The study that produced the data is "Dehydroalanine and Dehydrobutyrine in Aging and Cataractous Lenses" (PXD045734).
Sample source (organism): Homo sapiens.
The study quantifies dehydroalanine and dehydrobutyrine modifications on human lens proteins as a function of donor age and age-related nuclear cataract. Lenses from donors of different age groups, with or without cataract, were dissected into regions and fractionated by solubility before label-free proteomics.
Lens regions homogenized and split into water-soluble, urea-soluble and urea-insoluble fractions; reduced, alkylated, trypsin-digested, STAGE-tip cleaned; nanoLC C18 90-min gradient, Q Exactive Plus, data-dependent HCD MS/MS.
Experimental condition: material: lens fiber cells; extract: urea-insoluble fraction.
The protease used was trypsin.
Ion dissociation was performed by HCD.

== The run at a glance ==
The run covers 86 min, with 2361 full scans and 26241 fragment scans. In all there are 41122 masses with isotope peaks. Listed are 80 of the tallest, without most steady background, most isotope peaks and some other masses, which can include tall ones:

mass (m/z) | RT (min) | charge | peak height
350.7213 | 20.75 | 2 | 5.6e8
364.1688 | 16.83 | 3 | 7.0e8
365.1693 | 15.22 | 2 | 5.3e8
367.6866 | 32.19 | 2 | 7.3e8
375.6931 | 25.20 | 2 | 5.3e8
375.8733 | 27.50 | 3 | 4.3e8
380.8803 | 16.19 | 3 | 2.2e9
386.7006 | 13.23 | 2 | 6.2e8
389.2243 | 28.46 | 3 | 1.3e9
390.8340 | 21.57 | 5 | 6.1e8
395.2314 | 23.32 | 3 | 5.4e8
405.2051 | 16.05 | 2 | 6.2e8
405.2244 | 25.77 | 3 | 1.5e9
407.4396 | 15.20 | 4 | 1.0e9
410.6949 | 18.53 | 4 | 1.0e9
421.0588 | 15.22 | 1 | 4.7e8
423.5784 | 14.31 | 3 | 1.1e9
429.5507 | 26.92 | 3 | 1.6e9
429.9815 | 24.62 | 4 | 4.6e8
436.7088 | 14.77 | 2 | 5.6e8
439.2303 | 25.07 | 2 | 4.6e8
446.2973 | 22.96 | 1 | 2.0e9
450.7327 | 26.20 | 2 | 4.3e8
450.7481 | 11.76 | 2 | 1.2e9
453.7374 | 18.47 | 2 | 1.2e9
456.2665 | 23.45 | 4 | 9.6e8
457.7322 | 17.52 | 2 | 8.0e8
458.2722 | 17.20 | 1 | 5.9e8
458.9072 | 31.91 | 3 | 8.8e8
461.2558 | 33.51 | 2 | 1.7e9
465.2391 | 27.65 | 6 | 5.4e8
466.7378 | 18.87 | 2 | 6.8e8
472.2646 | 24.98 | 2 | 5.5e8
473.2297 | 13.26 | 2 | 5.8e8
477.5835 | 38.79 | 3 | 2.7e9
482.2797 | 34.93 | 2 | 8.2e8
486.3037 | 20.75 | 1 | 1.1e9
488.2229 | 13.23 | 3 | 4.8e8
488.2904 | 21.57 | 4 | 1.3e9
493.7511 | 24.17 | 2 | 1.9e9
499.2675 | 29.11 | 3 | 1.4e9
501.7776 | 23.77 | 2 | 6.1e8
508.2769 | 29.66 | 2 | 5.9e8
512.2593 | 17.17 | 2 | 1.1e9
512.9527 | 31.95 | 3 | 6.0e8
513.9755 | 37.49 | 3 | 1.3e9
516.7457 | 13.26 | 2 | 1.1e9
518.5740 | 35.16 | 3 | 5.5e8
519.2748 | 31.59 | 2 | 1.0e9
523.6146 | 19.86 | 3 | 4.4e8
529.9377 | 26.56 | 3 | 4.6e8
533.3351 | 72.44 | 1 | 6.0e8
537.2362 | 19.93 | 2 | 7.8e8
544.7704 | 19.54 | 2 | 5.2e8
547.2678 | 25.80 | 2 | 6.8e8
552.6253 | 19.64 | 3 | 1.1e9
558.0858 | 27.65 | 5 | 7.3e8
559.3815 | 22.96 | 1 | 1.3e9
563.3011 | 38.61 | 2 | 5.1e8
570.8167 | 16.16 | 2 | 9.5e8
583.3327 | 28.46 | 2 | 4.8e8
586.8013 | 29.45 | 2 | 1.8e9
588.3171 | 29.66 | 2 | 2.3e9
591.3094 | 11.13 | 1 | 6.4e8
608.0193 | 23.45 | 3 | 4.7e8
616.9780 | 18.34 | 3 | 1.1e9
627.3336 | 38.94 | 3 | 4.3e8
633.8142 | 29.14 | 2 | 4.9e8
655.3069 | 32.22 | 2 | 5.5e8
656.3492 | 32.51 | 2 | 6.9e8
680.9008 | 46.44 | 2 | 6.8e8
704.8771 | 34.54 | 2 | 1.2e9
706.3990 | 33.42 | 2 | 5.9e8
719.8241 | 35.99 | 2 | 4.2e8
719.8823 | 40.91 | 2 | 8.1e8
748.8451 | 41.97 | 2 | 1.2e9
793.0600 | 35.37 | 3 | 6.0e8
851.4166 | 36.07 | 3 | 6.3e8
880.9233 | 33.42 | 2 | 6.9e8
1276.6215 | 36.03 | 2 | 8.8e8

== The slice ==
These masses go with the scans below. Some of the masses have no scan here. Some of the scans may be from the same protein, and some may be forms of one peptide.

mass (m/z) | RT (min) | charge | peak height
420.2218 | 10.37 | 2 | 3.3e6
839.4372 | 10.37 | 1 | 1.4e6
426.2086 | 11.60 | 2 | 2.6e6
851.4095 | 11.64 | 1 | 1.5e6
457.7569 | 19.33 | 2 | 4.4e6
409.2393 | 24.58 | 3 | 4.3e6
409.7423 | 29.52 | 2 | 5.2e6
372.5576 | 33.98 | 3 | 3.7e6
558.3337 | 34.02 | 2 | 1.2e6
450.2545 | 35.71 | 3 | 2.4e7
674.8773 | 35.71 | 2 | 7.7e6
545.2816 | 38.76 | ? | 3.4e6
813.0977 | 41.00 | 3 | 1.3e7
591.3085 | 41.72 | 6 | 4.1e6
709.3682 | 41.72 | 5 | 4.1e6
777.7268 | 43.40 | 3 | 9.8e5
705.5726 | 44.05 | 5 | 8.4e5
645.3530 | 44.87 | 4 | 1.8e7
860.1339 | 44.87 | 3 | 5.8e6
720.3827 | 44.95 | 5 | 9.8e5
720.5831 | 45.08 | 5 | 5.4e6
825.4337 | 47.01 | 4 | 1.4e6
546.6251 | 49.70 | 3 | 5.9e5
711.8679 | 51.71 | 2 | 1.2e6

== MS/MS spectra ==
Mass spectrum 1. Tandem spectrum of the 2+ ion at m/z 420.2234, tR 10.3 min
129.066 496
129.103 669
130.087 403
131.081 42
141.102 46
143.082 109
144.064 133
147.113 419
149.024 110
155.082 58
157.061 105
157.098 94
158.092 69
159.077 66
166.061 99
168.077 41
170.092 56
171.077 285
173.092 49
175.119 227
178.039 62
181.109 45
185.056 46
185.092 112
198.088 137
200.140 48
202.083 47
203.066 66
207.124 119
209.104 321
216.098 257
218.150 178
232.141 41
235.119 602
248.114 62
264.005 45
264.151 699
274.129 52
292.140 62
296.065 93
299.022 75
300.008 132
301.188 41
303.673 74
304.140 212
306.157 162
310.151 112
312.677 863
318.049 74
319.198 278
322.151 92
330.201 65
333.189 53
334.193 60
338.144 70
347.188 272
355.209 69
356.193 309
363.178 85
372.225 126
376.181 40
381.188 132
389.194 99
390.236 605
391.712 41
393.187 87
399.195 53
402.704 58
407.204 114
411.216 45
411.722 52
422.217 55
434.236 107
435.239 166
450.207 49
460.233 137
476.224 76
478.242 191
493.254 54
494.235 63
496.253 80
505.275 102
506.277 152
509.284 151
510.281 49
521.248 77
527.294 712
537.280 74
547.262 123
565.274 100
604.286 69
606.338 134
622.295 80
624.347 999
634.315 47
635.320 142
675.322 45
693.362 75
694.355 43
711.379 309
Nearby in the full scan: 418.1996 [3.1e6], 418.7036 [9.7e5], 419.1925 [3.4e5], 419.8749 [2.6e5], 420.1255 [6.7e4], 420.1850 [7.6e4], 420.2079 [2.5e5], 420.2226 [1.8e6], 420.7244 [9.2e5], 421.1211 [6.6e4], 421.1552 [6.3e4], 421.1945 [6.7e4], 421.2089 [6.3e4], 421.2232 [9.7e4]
Sequences that fit:
1) GASPHATAK	very strong
Protein: Ankyrin-2 (ANK2, Q01484)
Ion assignments:
129.066	b2
129.103	y1-H2O
130.087	y1-NH3
131.081	internal-AS-CO
147.113	y1
155.082	internal-AT-H2O
157.098	internal-SP-CO
159.077	internal-AS
173.092	internal-AT
181.109	internal-HA-CO
185.092	internal-SP
198.088	b3-H2O
200.140	y2-H2O
207.124	internal-PH-CO
209.104	internal-HA
216.098	b3
218.150	y2
235.119	internal-PH
264.151	y5++
292.140	internal-HAT-H2O
301.188	y3-H2O
303.673	y6-H2O++
304.140	internal-SPH-H2O
306.157	internal-PHA
310.151	internal-HAT
312.677	y6++
319.198	y3
322.151	internal-SPH
347.188	y7-H2O++
356.193	y7++
372.225	y4-H2O
381.188	internal-HATA
390.236	y4
391.712	y8++
393.187	internal-ASPH
407.204	internal-PHAT
411.216	precursor-H2O++
422.217	a5
450.207	b5
478.242	internal-PHATA
493.254	a6
509.284	y5-H2O
521.248	b6
527.294	y5
604.286	b7-H2O
606.338	y6-H2O
622.295	b7
624.347	y6
675.322	b8-H2O
693.362	y7-H2O
694.355	y7-NH3
711.379	y7

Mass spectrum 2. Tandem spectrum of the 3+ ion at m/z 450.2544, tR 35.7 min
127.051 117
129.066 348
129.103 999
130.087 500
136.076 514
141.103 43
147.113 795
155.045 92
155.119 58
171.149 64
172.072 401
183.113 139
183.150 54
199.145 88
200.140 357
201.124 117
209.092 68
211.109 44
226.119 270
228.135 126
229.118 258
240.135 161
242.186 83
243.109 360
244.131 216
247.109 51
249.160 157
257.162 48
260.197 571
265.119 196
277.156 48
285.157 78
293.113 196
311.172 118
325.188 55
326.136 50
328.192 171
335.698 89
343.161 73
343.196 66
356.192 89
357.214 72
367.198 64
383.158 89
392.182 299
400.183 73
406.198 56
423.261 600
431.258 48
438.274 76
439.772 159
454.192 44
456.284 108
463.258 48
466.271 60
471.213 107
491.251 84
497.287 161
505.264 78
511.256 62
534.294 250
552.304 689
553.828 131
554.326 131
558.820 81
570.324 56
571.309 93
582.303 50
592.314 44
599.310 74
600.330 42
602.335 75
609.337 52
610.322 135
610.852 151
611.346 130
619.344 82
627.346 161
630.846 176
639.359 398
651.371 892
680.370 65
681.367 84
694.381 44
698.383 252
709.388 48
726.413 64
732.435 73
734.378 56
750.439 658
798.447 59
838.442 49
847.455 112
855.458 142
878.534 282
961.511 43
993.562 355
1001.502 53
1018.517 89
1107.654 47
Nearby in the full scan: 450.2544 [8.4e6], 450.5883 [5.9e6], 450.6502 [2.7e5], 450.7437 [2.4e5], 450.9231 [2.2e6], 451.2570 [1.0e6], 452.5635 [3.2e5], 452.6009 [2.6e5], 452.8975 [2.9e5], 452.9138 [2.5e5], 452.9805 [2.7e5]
Sequences that fit:
1) AGNLDKVVEYLK	very strong
Protein: Ankyrin-2 (ANK2, Q01484)
Ion assignments:
129.066	b2
129.103	y1-H2O
130.087	y1-NH3
136.076	imm Y
147.113	y1
171.149	internal-VV-CO
172.072	internal-GN
199.145	internal-VV
200.140	internal-NL-CO
201.124	internal-LD-CO
228.135	internal-NL
229.118	internal-LD
242.186	y2-H2O
243.109	b3
244.131	internal-DK
249.160	internal-YL-CO
260.197	y2
265.119	internal-EY-CO
277.156	internal-YL
285.157	internal-GNL
293.113	internal-EY
343.161	internal-NLD
343.196	internal-DKV
356.192	b4
357.214	internal-LDK
392.182	internal-VEY
400.183	internal-GNLD
406.198	internal-EYL
423.261	y3
431.258	y7-NH3++
439.772	y7++
454.192	b5-NH3
456.284	internal-LDKV
491.251	internal-VVEY
497.287	y8++
505.264	internal-VEYL
534.294	y4-H2O
552.304	y4
553.828	y9++
554.326	y9++ M+1
599.310	b6
602.335	y10-NH3++
610.852	y10++
630.846	y11-NH3++
639.359	y11++
651.371	y5
680.370	b7-H2O
698.383	b7
732.435	y6-H2O
750.439	y6
878.534	y7
993.562	y8

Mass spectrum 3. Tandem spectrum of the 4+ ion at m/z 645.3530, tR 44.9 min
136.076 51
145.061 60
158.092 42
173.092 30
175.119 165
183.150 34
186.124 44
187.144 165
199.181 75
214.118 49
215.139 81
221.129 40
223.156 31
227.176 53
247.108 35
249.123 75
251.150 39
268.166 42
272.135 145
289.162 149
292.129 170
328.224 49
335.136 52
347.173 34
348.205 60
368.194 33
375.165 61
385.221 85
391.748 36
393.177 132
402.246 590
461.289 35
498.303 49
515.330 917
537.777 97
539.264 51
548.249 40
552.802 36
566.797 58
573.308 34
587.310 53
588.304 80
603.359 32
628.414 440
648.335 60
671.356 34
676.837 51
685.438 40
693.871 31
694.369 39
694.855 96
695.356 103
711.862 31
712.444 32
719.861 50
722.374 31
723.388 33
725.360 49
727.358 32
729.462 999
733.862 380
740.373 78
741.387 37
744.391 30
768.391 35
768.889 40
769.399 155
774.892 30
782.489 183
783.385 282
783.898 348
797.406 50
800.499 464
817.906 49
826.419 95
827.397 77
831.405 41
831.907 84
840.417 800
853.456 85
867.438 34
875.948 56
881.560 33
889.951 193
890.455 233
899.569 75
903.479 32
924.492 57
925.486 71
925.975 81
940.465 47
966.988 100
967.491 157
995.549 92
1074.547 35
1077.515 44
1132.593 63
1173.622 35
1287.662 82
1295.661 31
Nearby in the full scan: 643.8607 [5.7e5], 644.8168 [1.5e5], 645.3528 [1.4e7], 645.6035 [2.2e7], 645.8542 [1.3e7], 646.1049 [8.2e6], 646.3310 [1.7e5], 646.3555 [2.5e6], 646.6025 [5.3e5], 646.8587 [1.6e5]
Sequences that fit:
1) SGFTPLHIAAHYGNVNVATLLLNR	very strong
Protein: Ankyrin-2 (ANK2, Q01484)
Ion assignments:
136.076	imm Y
145.061	b2
158.092	y1-NH3
173.092	internal-AT
175.119	y1
186.124	internal-NV-CO
187.144	internal-TL-CO
199.181	internal-LL-CO
214.118	internal-NV
215.139	internal-TL
221.129	internal-FT-CO
223.156	internal-LH-CO
227.176	internal-LL
249.123	internal-FT
251.150	internal-LH
272.135	y2-NH3
289.162	y2
292.129	b3
328.224	internal-TLL
335.136	internal-YGN
348.205	internal-PLH
375.165	b4-H2O
385.221	y3-NH3
391.748	y7-H2O++
393.177	b4
402.246	y3
461.289	internal-PLHI
498.303	y4-NH3
515.330	y4
566.797	b11++
603.359	internal-PLHIAA
628.414	y5
648.335	b12++
676.837	b13++
729.462	y6
733.862	b14++
740.373	b7
782.489	y7-H2O
800.499	y7
831.405	b16-H2O++
831.907	b16-NH3++
840.417	b16++
853.456	b8
881.560	y8-H2O
889.951	b17++
890.455	b17++ M+1
899.569	y8
924.492	b9
966.988	b19-H2O++
967.491	b19-NH3++
1132.593	b11
1295.661	b12

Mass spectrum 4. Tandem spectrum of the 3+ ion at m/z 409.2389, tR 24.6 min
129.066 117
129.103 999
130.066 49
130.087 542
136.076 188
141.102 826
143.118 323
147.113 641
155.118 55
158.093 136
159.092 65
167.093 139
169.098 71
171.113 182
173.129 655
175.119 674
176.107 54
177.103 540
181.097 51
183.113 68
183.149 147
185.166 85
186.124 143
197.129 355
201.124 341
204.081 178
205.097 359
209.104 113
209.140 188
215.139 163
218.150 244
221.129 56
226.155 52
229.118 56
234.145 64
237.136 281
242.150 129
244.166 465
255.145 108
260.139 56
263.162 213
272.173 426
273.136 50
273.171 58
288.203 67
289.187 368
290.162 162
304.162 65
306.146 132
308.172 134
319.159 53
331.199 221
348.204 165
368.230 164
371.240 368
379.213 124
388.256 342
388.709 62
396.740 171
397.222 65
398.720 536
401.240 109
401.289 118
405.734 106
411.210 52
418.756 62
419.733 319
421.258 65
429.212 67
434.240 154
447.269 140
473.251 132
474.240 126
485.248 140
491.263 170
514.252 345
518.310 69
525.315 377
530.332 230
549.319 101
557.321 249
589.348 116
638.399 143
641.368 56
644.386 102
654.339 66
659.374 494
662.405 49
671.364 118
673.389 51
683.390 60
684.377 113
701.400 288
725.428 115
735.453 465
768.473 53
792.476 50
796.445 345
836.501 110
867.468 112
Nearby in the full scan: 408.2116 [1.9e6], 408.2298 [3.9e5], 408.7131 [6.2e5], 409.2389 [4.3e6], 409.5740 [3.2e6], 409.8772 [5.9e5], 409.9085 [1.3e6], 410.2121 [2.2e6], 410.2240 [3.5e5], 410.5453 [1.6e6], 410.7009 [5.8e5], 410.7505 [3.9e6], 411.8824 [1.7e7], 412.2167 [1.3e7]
Sequences that fit:
1) (+57.02)-KGFTPLHVAAK	very weak
2) K(+57.02)GFTPLHVAAK	very weak
The doubt is over which residue is modified.
Protein: Ankyrin-2 (ANK2, Q01484) (or a close relative), if the peptide is right
Ion assignments, taking the likeliest candidate:
129.103	y1-H2O
130.087	y1-NH3
147.113	y1
186.124	b1
201.124	y2-NH3
218.150	y2
242.150	internal-VAA
263.162	y5++
289.187	y3
306.146	internal-GFT
308.172	internal-HVA
348.204	internal-PLH
368.230	y7++
379.213	internal-HVAA
388.256	y4
418.756	y8++
419.733	b7++
421.258	internal-LHVA
447.269	internal-PLHV
473.251	b4-H2O
474.240	b4-NH3
491.263	b4
518.310	internal-PLHVA
525.315	y5
589.348	internal-PLHVAA
638.399	y6
683.390	b6-H2O
684.377	b6-NH3
701.400	b6
735.453	y7
836.501	y8

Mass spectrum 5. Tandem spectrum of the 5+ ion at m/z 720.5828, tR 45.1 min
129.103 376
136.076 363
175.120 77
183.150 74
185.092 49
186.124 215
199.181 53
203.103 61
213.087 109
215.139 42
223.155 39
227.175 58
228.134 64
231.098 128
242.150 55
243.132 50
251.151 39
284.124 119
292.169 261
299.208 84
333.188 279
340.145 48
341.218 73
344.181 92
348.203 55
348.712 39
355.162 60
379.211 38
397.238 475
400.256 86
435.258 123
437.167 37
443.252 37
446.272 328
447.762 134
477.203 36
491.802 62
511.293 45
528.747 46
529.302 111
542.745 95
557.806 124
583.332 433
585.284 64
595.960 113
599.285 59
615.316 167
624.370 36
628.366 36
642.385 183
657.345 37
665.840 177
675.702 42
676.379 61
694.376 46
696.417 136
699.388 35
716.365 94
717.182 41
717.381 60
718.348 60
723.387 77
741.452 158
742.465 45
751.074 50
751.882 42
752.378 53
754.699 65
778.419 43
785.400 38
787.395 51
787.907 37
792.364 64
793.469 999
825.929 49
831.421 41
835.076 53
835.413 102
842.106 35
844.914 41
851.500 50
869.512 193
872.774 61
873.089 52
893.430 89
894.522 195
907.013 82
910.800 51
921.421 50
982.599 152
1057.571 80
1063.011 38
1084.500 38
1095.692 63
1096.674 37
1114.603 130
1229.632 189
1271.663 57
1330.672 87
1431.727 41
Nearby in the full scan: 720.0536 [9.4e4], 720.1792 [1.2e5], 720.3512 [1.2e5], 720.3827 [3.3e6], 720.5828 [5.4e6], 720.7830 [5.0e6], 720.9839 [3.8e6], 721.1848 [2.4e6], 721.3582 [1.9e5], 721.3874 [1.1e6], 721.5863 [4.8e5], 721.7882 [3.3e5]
Sequences that fit:
1) LGKTEIVQLLLQHMAHPDAATTN(+0.98)GYTPLHISAR picked at isotope +1	strong
Protein: Ankyrin-2 (ANK2, Q01484)
Ion assignments:
136.076	imm Y
175.120	y1
185.092	internal-PD-CO
186.124	internal-GK
199.181	internal-LL-CO
203.103	internal-TT
213.087	internal-PD
215.139	internal-EI-CO
223.155	internal-LH-CO
227.175	internal-LL
228.134	internal-VQ
231.098	internal-TE
242.150	internal-QL
243.132	internal-EI
251.151	internal-LH
284.124	internal-PDA
292.169	y5++
299.208	b3
333.188	y3
340.145	internal-HMA
341.218	internal-IVQ
344.181	internal-TEI
348.203	internal-PLH
348.712	y6++
355.162	internal-PDAA
379.211	internal-LQH
397.238	y7++
400.256	b4
435.258	b8++
437.167	internal-TN(+0.98)GY
443.252	internal-TEIV
446.272	y4
447.762	y8++
477.203	internal-HMAH
491.802	b9++
511.293	b5-H2O
529.302	b5
557.806	y10++
583.332	y5
595.960	y17+++
615.316	y11++
624.370	b6-H2O
642.385	b6
665.840	y12++
675.702	b18+++
696.417	y6
699.388	b19+++
716.365	y13++
741.452	b7
751.882	y14++
752.378	y14++ M+1
754.699	y21+++
787.395	y15++
793.469	y7
835.076	y23+++
835.413	y23+++ M+1
844.914	y16++
851.500	b8-H2O
869.512	b8
872.774	y24+++
893.430	y17++
894.522	y8
907.013	b16++
982.599	b9
1057.571	y9
1063.011	y20++
1095.692	b10
1114.603	y10
1229.632	y11
1330.672	y12
1431.727	y13

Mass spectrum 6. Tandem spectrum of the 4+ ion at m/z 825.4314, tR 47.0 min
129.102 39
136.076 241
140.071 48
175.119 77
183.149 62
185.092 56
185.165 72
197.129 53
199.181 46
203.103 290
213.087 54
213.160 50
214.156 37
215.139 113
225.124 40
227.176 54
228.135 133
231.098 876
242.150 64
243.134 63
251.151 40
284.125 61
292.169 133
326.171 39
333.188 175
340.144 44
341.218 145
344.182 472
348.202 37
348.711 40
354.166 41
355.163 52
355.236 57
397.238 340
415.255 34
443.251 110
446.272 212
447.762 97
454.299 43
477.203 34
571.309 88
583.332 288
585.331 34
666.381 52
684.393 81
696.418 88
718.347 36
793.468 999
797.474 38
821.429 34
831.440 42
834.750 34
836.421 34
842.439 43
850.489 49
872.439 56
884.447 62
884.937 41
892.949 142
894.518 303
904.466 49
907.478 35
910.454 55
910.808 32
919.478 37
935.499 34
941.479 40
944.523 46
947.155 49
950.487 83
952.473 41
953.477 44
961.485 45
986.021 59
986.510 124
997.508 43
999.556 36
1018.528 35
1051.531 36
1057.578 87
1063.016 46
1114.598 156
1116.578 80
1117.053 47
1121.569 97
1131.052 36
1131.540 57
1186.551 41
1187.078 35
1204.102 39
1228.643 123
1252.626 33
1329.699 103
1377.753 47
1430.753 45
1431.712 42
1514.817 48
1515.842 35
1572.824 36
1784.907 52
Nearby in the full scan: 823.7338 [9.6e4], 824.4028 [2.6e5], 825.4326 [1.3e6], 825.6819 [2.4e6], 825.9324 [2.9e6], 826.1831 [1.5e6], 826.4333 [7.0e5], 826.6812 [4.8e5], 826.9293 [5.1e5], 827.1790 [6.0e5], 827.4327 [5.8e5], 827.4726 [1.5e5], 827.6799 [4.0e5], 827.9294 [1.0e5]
Sequences that fit:
1) TEIVQLLLQHMAHPDAATTNGYTPLHISAR	very strong
Protein: Ankyrin-2 (ANK2, Q01484)
Ion assignments:
136.076	imm Y
175.119	y1
185.165	internal-IV-CO
199.181	internal-LL-CO
203.103	a2
213.087	b2-H2O
213.160	internal-IV
214.156	internal-QL-CO
215.139	internal-EI-CO
225.124	internal-EI-H2O
227.176	internal-LL
228.135	internal-VQ
231.098	b2
242.150	internal-QL
243.134	internal-EI
251.151	internal-LH
284.125	internal-PDA
292.169	y5++
326.171	b3-H2O
333.188	y3
340.144	internal-HMA
341.218	internal-IVQ
344.182	b3
348.202	internal-PLH
348.711	y6++
355.163	internal-PDAA
355.236	internal-QLL
397.238	y7++
415.255	a4
443.251	b4
446.272	y4
447.762	y8++
454.299	internal-IVQL
477.203	internal-HMAH
571.309	b5
583.332	y5
666.381	b6-H2O
684.393	b6
696.418	y6
793.468	y7
797.474	b7
834.750	y23+++
872.439	y24+++
892.949	y17++
894.518	y8
952.473	y18-H2O++
961.485	y18++
1018.528	b28+++
1057.578	y9
1114.598	y10
1121.569	b21++
1131.052	y21++
1228.643	y11
1329.699	y12
1377.753	b12
1430.753	y13
1514.817	b13
1572.824	y15
1784.907	y17

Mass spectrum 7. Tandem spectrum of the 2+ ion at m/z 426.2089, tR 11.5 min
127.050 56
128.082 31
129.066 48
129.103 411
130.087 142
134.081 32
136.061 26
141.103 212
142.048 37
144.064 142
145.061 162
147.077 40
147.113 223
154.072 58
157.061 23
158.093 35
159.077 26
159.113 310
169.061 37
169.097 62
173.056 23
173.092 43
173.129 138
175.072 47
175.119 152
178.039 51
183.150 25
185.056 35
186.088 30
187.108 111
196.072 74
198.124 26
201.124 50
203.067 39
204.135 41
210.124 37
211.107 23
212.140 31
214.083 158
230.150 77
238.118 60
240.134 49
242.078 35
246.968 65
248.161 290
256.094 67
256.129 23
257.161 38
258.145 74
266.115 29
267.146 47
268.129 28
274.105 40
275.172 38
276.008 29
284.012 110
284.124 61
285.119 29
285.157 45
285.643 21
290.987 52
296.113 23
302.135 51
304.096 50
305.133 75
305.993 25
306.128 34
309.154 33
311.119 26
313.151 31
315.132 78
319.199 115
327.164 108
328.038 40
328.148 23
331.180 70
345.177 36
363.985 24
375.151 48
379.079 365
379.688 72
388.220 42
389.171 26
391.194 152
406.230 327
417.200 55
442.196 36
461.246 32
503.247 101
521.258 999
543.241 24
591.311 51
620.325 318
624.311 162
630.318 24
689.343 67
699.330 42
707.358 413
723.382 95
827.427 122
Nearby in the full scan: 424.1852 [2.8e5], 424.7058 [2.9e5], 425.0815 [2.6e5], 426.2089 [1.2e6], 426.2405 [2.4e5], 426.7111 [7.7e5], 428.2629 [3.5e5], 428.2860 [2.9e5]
Sequences that fit:
1) GSSVDSATK	very strong
Protein: Ankyrin-2 (ANK2, Q01484)
Ion assignments:
127.050	b2-H2O
129.103	y1-H2O
130.087	y1-NH3
145.061	b2
147.077	internal-SS-CO
147.113	y1
157.061	internal-SS-H2O
159.077	internal-SA
159.113	internal-SV-CO
169.097	internal-SV-H2O
173.092	internal-AT
175.072	internal-SS
185.056	internal-DS-H2O
187.108	internal-SV
203.067	internal-DS
214.083	b3-H2O
230.150	y2-H2O
248.161	y2
256.094	internal-DSA-H2O
274.105	internal-DSA
284.124	internal-SVD-H2O
302.135	internal-SVD
313.151	b4-H2O
319.199	y3
345.177	y7-H2O++
375.151	internal-DSAT
388.220	y4-H2O
389.171	internal-SSVD
406.230	y4
417.200	precursor-H2O++
503.247	y5-H2O
521.258	y5
620.325	y6
689.343	y7-H2O
707.358	y7

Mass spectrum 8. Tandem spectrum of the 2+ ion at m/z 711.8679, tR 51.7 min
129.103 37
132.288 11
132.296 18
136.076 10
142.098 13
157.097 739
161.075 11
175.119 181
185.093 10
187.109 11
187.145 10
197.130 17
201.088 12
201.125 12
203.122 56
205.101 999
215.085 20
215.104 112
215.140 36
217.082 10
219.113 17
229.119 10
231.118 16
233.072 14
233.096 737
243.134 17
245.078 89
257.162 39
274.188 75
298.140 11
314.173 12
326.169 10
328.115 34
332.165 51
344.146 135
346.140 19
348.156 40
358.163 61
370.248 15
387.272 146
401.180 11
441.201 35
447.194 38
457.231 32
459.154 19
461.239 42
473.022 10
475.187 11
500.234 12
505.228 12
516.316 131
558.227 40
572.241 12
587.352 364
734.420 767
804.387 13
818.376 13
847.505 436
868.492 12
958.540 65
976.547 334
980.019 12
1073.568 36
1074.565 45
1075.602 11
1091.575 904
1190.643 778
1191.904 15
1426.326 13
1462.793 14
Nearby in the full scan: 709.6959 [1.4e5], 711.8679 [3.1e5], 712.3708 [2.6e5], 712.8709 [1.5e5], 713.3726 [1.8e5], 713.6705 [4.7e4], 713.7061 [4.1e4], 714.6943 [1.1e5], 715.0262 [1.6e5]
Sequences that fit:
1) TMVDELFAEIVR	very strong
Protein: Ras-related protein Rap-2a (RAP2A, P10114)
Ion assignments:
175.119	y1
187.109	internal-VD-CO
201.088	internal-AE
203.122	internal-MV-CO
205.101	a2
215.085	b2-H2O
215.104	internal-VD
215.140	internal-EL-CO
217.082	internal-DE-CO
219.113	internal-FA
231.118	internal-MV
233.096	b2
243.134	internal-EL
245.078	internal-DE
257.162	y2-NH3
274.188	y2
314.173	internal-AEI
332.165	b3
344.146	internal-VDE
348.156	internal-FAE
358.163	internal-DEL
370.248	y3-NH3
387.272	y3
447.194	b4
457.231	internal-VDEL
461.239	internal-ELFA
475.187	internal-MVDE
505.228	internal-DELF
516.316	y4
558.227	b5-H2O
587.352	y5
734.420	y6
818.376	b7-H2O
847.505	y7
958.540	y8-H2O
976.547	y8
1073.568	y9-H2O
1074.565	y9-H2O M+1
1091.575	y9
1190.643	y10

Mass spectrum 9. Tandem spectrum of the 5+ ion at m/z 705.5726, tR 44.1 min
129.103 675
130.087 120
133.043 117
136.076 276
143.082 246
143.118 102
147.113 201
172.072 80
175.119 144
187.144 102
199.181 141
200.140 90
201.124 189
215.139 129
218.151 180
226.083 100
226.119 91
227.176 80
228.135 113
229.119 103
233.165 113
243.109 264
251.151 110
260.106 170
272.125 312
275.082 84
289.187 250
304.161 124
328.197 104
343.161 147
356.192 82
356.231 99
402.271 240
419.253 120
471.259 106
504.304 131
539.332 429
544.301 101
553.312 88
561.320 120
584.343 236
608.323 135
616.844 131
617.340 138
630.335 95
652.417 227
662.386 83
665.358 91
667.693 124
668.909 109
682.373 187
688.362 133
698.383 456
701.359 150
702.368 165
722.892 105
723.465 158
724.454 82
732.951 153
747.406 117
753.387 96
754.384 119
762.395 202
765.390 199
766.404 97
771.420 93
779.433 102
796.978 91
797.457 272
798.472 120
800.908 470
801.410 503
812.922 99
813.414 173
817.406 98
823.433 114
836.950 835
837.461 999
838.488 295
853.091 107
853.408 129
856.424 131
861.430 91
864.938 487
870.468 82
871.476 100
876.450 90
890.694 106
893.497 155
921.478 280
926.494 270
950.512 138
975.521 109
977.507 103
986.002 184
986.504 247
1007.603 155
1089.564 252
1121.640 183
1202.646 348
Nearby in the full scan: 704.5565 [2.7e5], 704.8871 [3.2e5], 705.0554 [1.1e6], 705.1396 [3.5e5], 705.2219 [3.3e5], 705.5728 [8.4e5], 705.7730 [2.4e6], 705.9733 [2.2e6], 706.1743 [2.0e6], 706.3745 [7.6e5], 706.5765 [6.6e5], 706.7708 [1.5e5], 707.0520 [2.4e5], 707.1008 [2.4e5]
Relative to scan 2, this peptide measures about 2175.09 Da heavier. Recurring here: that scan's b3, b4, b7 and y1.
Sequences that fit:
1) AGNLDKVVEYLKGGIDINTC(+57.02)NQNGLNALHLAAK	very strong
Protein: Ankyrin-2 (ANK2, Q01484)
Ion assignments:
129.103	y1-H2O
130.087	y1-NH3
133.043	imm C(cam)
136.076	imm Y
147.113	y1
200.140	y2-H2O
201.124	y2-NH3
218.151	y2
226.083	b3-NH3
228.135	internal-GGI
243.109	b3
289.187	y3
328.197	a4
343.161	internal-NLD
356.192	b4
356.231	internal-LKGG
402.271	y4
419.253	y8++
471.259	internal-NLDK
504.304	y10++
539.332	y5
561.320	y11++
616.844	y12-NH3++
617.340	y12-NH3++ M+1
652.417	y6
667.693	b19+++
682.373	y13++
698.383	b7
722.892	b14++
723.465	y7
762.395	y14++
779.433	b15++
797.457	b8
812.922	y15++
836.950	b16++
861.430	y16-NH3++
893.497	b17++
926.494	b9
950.512	b18++
1007.603	y10
1089.564	b10
1121.640	y11
1202.646	b11

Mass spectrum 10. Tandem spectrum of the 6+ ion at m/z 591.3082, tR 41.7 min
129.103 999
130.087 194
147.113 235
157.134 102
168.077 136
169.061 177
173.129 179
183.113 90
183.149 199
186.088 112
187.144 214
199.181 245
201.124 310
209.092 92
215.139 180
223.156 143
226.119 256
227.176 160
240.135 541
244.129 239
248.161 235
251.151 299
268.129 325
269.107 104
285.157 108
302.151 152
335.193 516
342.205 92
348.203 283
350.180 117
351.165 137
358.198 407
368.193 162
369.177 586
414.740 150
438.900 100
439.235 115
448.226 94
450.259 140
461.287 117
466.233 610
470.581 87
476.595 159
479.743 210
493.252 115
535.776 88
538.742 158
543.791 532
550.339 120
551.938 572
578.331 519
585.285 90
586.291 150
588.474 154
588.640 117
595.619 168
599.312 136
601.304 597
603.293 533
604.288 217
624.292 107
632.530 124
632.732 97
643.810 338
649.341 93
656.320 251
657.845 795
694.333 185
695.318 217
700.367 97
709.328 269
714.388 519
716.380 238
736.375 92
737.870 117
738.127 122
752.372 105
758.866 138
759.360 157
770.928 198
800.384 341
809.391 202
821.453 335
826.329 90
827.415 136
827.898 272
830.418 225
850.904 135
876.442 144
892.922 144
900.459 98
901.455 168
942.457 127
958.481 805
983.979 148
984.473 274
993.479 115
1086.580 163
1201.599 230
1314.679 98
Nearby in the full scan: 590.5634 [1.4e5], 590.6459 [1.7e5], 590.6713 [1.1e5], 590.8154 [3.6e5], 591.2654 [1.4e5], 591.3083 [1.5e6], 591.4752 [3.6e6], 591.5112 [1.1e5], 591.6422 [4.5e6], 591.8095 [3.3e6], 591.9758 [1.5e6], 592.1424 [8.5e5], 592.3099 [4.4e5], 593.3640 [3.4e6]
Sequences that fit:
1) QGVTPLHLASQEGHTDMVTLLLDKGANIHMSTK	very strong
Protein: Ankyrin-2 (ANK2, Q01484)
Ion assignments:
129.103	y1-H2O
130.087	y1-NH3
147.113	y1
168.077	b2-H2O
169.061	b2-NH3
173.129	internal-VT-CO
183.113	internal-VT-H2O
186.088	b2
187.144	internal-TL-CO
199.181	internal-LL-CO
201.124	internal-VT
215.139	internal-TL
223.156	internal-LH-CO
227.176	internal-LL
244.129	internal-DK
248.161	y2
251.151	internal-LH
268.129	b3-NH3
269.107	internal-HM
285.157	b3
302.151	y5++
335.193	y3
342.205	internal-LLD
348.203	internal-PLH
350.180	y6-NH3++
358.198	b7-H2O++
368.193	b4-H2O
369.177	b4-NH3
414.740	b8-H2O++
438.900	y12+++
439.235	y12+++ M+1
448.226	y4-H2O
450.259	b9-H2O++
461.287	internal-PLHL
466.233	y4
476.595	y13+++
479.743	y9++
543.791	y10++
578.331	b6-H2O
585.285	y5-H2O
588.474	precursor-NH3^6
588.640	precursor-NH3^6 M+1
601.304	y11++
603.293	y5
657.845	y12++
714.388	y13++
716.380	y6
770.928	y14++
821.453	y15++
827.898	b16-NH3++
830.418	y7
892.922	b17-H2O++
901.455	y8
942.457	b18-H2O++
958.481	y9
993.479	b19-NH3++
1086.580	y10
1201.599	y11
1314.679	y12

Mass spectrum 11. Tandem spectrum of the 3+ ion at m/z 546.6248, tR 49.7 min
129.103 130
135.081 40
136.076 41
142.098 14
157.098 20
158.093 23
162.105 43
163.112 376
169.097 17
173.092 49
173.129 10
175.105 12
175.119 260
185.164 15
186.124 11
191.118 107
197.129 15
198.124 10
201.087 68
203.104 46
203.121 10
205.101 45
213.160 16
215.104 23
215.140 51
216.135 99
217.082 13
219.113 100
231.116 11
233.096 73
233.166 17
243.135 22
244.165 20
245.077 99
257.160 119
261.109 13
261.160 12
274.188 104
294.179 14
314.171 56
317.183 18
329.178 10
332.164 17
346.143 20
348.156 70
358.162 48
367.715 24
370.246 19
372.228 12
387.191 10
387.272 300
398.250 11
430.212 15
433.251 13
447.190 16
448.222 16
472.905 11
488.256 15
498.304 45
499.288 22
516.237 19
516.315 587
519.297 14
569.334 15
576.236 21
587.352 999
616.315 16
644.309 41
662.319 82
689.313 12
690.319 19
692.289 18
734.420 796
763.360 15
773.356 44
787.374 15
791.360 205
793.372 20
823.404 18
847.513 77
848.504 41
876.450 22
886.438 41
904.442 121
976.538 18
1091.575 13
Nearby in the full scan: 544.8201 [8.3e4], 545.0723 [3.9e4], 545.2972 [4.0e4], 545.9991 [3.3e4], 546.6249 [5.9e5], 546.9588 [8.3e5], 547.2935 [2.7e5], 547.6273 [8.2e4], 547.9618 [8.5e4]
Compared with scan 8, the neutral mass is about 215.13 Da heavier. Shared peaks include scan 8's y1, y2, y3, y4, y5, y6, y8 and y9. Moved by the same mass: scan 8's b2 to 448.222 (b4 here), b4 to 662.319 (b6 here).
Sequences that fit:
1) SKTMVDELFAEIVR	very strong
Protein: Ras-related protein Rap-2a (RAP2A, P10114)
Ion assignments:
158.093	y1-NH3
173.092	internal-AE-CO
175.119	y1
185.164	internal-IV-CO
191.118	internal-FA-CO
198.124	b2-H2O
201.087	internal-AE
203.121	internal-MV-CO
205.101	internal-TM-CO
213.160	internal-IV
215.104	internal-VD
215.140	internal-EL-CO
216.135	b2
217.082	internal-DE-CO
219.113	internal-FA
231.116	internal-MV
233.096	internal-TM
233.166	internal-LF-CO
243.135	internal-EL
245.077	internal-DE
257.160	y2-NH3
261.160	internal-LF
274.188	y2
294.179	y5++
314.171	internal-AEI
317.183	b3
332.164	internal-TMV
346.143	internal-MVD
348.156	internal-FAE
358.162	internal-DEL
367.715	y6++
370.246	y3-NH3
387.272	y3
430.212	b4-H2O
447.190	internal-TMVD
448.222	b4
498.304	y4-H2O
499.288	y4-NH3
516.315	y4
587.352	y5
644.309	b6-H2O
662.319	b6
734.420	y6
773.356	b7-H2O
791.360	b7
876.450	a8
886.438	b8-H2O
904.442	b8
976.538	y8
1091.575	y9

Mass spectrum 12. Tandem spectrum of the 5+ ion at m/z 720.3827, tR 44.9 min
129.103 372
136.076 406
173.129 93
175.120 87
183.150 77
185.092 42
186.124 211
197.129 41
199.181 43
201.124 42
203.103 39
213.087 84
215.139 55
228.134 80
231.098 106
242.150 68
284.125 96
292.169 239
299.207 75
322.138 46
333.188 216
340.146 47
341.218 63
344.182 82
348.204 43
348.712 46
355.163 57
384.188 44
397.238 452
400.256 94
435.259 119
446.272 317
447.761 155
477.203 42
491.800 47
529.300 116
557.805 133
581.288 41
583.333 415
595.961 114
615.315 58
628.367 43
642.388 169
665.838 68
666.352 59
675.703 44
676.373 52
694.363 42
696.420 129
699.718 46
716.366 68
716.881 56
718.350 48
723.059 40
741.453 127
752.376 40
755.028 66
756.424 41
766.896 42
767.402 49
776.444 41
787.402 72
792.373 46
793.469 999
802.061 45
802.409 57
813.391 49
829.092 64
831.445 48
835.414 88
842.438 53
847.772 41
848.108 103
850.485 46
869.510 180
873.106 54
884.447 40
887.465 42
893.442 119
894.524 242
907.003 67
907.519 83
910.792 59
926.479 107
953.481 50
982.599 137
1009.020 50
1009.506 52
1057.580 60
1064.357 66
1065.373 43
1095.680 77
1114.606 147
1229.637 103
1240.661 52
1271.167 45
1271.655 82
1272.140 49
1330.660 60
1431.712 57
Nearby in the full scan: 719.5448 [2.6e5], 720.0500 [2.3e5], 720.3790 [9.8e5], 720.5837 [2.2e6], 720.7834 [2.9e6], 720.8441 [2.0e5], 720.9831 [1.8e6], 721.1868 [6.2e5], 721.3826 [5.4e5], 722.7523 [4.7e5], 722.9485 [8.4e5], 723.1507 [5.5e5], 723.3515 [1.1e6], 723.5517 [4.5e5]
Compared with scan 6, this peptide measures about 299.18 Da heavier. Recurring here: scan 6's y6, y6++, y7, y7++, y8, y8++, y9 and y10. Moved by the same mass, divided by the ion's charge: scan 6's b21++ to 1271.167 (b24++ here).
Sequences that fit:
1) LGKTEIVQLLLQHMAHPDAATTN(+0.98)GYTPLHISAR	very strong
Protein: Ankyrin-2 (ANK2, Q01484)
Ion assignments:
136.076	imm Y
173.129	internal-IS-CO
175.120	y1
185.092	internal-PD-CO
186.124	internal-GK
201.124	internal-IS
203.103	internal-TT
213.087	internal-PD
228.134	internal-VQ
231.098	internal-TE
242.150	internal-QL
284.125	internal-PDA
292.169	y5++
299.207	b3
322.138	internal-GYT
333.188	y3
340.146	internal-HMA
341.218	internal-IVQ
344.182	internal-TEI
348.204	internal-PLH
348.712	y6++
355.163	internal-PDAA
397.238	y7++
400.256	b4
435.259	b8++
446.272	y4
447.761	y8++
477.203	internal-HMAH
491.800	b9++
529.300	b5
557.805	y10++
583.333	y5
595.961	y17+++
615.315	y11++
642.388	b6
665.838	y12++
675.703	b18+++
696.420	y6
716.366	y13++
723.059	b20+++
741.453	b7
776.444	y7-NH3
787.402	y15++
793.469	y7
847.772	b24+++
848.108	b24+++ M+1
869.510	b8
884.447	y17-H2O++
893.442	y17++
894.524	y8
907.003	b16++
982.599	b9
1057.580	y9
1095.680	b10
1114.606	y10
1229.637	y11
1271.167	b24++
1330.660	y12
1431.712	y13

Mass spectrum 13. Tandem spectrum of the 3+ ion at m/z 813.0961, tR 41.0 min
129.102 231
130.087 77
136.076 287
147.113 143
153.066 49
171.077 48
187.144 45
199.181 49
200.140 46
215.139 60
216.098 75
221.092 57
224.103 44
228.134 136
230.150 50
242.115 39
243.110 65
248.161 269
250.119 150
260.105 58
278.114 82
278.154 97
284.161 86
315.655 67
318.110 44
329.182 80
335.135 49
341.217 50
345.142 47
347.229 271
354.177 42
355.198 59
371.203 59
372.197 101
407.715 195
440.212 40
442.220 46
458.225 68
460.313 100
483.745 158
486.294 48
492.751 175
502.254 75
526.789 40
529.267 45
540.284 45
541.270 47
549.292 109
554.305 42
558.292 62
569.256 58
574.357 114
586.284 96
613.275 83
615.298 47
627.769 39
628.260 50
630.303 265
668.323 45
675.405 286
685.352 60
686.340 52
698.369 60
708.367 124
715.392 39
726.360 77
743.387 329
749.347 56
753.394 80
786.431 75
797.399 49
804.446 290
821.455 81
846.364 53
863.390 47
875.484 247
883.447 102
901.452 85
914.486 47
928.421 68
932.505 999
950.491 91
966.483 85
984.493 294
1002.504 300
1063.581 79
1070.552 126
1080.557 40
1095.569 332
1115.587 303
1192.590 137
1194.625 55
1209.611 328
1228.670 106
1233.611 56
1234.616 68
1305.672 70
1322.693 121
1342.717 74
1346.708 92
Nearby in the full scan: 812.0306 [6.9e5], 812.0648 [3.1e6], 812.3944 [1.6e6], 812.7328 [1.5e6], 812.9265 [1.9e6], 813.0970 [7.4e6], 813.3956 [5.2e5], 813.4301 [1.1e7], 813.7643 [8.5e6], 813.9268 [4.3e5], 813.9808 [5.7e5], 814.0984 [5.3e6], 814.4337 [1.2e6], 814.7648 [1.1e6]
Sequences that fit:
1) KNQMQIASTLLNYGAETNIVTK	very strong
Protein: Ankyrin-2 (ANK2, Q01484)
Ion assignments:
129.102	y1-H2O
130.087	y1-NH3
136.076	imm Y
147.113	y1
187.144	internal-TL-CO
200.140	internal-LN-CO
215.139	internal-TL
216.098	internal-TN
221.092	internal-YG
228.134	internal-LN
230.150	y2-H2O
243.110	b4-NH3++
248.161	y2
250.119	internal-NY-CO
260.105	internal-QM
278.114	internal-NY
315.655	b5++
329.182	internal-TNI
335.135	internal-NYG
341.217	internal-LLN
345.142	internal-ETN
347.229	y3
354.177	b3-NH3
371.203	b3
372.197	b6++
407.715	b7++
458.225	internal-ETNI
460.313	y4
492.751	b9-H2O++
549.292	b10-H2O++
558.292	b10++
574.357	y5
613.275	b5-NH3
630.303	b5
675.405	y6
715.392	a6
726.360	b6-NH3
743.387	b6
753.394	b13++
786.431	y7-H2O
797.399	b7-NH3
804.446	y7
875.484	y8
883.447	b8-H2O
901.452	b8
932.505	y9
984.493	b9-H2O
1002.504	b9
1095.569	y10
1115.587	b10
1192.590	y11-NH3
1209.611	y11
1228.670	b11
1305.672	y12-NH3
1322.693	y12
1342.717	b12

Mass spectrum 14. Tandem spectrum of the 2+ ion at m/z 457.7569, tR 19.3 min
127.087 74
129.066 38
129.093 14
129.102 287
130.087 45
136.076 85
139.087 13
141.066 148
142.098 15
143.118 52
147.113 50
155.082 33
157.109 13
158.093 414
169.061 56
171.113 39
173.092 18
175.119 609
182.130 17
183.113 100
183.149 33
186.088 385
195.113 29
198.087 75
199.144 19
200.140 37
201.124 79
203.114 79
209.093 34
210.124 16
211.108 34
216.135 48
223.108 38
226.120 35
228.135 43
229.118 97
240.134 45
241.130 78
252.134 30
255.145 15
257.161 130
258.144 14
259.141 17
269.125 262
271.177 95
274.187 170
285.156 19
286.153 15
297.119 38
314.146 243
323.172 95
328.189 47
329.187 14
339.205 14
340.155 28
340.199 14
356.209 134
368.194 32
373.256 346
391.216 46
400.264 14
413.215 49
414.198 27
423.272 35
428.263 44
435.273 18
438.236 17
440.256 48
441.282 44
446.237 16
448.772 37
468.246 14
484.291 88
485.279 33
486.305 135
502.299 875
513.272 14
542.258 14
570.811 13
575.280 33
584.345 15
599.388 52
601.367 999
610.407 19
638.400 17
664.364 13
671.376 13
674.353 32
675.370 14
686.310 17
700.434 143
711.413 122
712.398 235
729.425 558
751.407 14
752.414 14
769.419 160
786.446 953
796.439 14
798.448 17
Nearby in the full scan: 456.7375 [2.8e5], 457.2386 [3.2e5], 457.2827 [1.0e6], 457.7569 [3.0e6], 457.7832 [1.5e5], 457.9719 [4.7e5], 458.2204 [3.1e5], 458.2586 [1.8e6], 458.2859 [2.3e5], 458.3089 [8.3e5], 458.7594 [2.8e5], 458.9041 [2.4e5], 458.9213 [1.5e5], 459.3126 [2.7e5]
Sequences that fit:
1) (+57.02)-AGQVEVVR	strong
Protein: Ankyrin-2 (ANK2, Q01484)
Ion assignments:
129.066	b1
157.109	y1-H2O
158.093	a2
175.119	y1
186.088	b2
199.144	internal-VV
200.140	internal-QV-CO
201.124	internal-VE-CO
211.108	internal-VE-H2O
228.135	internal-QV
229.118	internal-VE
257.161	y2-NH3
274.187	y2
285.156	internal-GQV
286.153	a3
297.119	b3-NH3
314.146	b3
328.189	internal-VEV
356.209	y6-H2O++
373.256	y3
413.215	b4
414.198	internal-GQVE
484.291	y4-H2O
502.299	y4
542.258	b5
584.345	y5-NH3
601.367	y5
711.413	y6-H2O
712.398	y6-NH3
729.425	y6
769.419	y7-NH3
786.446	y7

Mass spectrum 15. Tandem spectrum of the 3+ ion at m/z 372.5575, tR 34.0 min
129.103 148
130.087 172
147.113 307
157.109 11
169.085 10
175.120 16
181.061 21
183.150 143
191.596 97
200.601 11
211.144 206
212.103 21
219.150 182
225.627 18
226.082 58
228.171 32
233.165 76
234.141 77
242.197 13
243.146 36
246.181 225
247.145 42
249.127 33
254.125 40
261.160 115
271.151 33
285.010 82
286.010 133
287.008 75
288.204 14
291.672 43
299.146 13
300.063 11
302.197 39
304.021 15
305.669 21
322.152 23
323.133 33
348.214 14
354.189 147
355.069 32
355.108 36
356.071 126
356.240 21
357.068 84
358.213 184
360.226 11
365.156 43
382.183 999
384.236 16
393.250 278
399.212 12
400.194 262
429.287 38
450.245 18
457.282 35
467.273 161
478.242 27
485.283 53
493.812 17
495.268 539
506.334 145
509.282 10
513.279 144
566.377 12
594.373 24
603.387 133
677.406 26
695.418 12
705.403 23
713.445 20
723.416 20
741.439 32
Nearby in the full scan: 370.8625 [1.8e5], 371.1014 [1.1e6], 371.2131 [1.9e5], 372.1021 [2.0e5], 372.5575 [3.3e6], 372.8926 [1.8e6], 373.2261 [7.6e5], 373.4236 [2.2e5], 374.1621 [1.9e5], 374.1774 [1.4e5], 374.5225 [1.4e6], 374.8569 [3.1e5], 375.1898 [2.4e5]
Sequences that fit:
1) ENRLPLFVK	very strong
Protein: Ankyrin-2 (ANK2, Q01484)
Ion assignments:
129.103	y1-H2O
130.087	y1-NH3
147.113	y1
183.150	internal-LP-CO
191.596	b3-H2O++
200.601	b3++
211.144	internal-LP
219.150	internal-FV-CO
226.082	b2-H2O
228.171	y2-H2O
233.165	internal-LF-CO
246.181	y2
247.145	internal-FV
261.160	internal-LF
271.151	internal-NR
302.197	y5++
305.669	b5++
358.213	internal-PLF
360.226	internal-LFV
382.183	b3-H2O
384.236	internal-NRL
393.250	y3
400.194	b3
457.282	internal-PLFV
485.283	b8++
493.812	y8++
495.268	b4-H2O
506.334	y4
513.279	b4
603.387	y5
695.418	a6
705.403	b6-H2O
723.416	b6

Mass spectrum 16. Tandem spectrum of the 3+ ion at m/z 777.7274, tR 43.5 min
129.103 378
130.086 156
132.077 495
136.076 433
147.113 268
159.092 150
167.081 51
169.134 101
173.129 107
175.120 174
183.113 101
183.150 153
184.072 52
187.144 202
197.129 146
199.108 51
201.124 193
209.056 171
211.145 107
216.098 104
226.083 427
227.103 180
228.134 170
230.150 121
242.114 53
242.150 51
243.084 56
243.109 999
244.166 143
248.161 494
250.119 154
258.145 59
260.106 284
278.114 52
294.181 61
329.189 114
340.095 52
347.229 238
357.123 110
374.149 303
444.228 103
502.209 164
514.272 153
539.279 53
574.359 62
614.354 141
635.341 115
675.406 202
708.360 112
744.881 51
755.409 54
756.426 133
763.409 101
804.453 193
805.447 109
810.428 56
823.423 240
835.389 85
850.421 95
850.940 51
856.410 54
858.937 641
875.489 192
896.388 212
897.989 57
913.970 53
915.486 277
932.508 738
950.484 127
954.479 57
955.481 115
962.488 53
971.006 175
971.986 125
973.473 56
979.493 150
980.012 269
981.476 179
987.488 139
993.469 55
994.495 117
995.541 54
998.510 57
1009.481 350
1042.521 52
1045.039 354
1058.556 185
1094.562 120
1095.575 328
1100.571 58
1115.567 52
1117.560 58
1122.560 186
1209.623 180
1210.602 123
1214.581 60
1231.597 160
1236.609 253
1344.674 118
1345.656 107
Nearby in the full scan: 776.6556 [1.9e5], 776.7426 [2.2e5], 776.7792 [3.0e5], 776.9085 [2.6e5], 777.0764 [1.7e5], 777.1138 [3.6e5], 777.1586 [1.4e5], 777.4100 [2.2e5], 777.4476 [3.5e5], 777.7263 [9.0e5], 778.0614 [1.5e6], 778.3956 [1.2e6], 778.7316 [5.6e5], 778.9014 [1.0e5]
Sequences that fit: not identified

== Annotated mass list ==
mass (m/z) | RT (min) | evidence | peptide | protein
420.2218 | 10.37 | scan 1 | GASPHATAK | ANK2
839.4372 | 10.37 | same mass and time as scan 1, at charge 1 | GASPHATAK | ANK2
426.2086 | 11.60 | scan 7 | GSSVDSATK | ANK2
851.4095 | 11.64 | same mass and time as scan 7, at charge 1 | GSSVDSATK | ANK2
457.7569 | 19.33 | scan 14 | (+57.02)-AGQVEVVR | ANK2
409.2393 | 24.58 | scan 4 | (+57.02)-KGFTPLHVAAK (only a guess) | ANK2 (or a close relative), if the peptide is right
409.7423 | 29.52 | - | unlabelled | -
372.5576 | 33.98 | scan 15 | ENRLPLFVK | ANK2
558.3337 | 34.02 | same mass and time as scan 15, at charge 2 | ENRLPLFVK | ANK2
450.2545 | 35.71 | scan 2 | AGNLDKVVEYLK | ANK2
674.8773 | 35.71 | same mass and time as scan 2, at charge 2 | AGNLDKVVEYLK | ANK2
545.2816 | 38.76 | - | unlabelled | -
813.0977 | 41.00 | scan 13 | KNQMQIASTLLNYGAETNIVTK | ANK2
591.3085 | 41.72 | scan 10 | QGVTPLHLASQEGHTDMVTLLLDKGANIHMSTK | ANK2
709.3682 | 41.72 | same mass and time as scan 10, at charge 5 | QGVTPLHLASQEGHTDMVTLLLDKGANIHMSTK | ANK2
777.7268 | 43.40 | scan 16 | unlabelled | -
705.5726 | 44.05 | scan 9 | AGNLDKVVEYLKGGIDINTC(+57.02)NQNGLNALHLAAK | ANK2
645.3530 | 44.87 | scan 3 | SGFTPLHIAAHYGNVNVATLLLNR | ANK2
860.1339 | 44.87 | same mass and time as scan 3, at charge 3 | SGFTPLHIAAHYGNVNVATLLLNR | ANK2
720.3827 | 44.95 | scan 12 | LGKTEIVQLLLQHMAHPDAATTN(+0.98)GYTPLHISAR | ANK2
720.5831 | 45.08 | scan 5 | LGKTEIVQLLLQHMAHPDAATTN(+0.98)GYTPLHISAR picked at isotope +1 | ANK2
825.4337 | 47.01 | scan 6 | TEIVQLLLQHMAHPDAATTNGYTPLHISAR | ANK2
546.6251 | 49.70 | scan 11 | SKTMVDELFAEIVR | RAP2A
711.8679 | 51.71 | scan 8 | TMVDELFAEIVR | RAP2A

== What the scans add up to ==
- Scans 1, 2, 3, 5, 6, 7, 9, 10, 12, 13, 14 and 15: 11 peptides of Ankyrin-2 (ANK2, Q01484). These scans cover residues 41-73, 87-95, 232-255, 474-481, 507-539, 619-627, 639-693 and 1408-1416 of its 3957 residues. Scan 4 may belong here too.
- Scans 8 and 11: 2 peptides of Ras-related protein Rap-2a (RAP2A, P10114). These scans cover residues 149-162 of its 183 residues.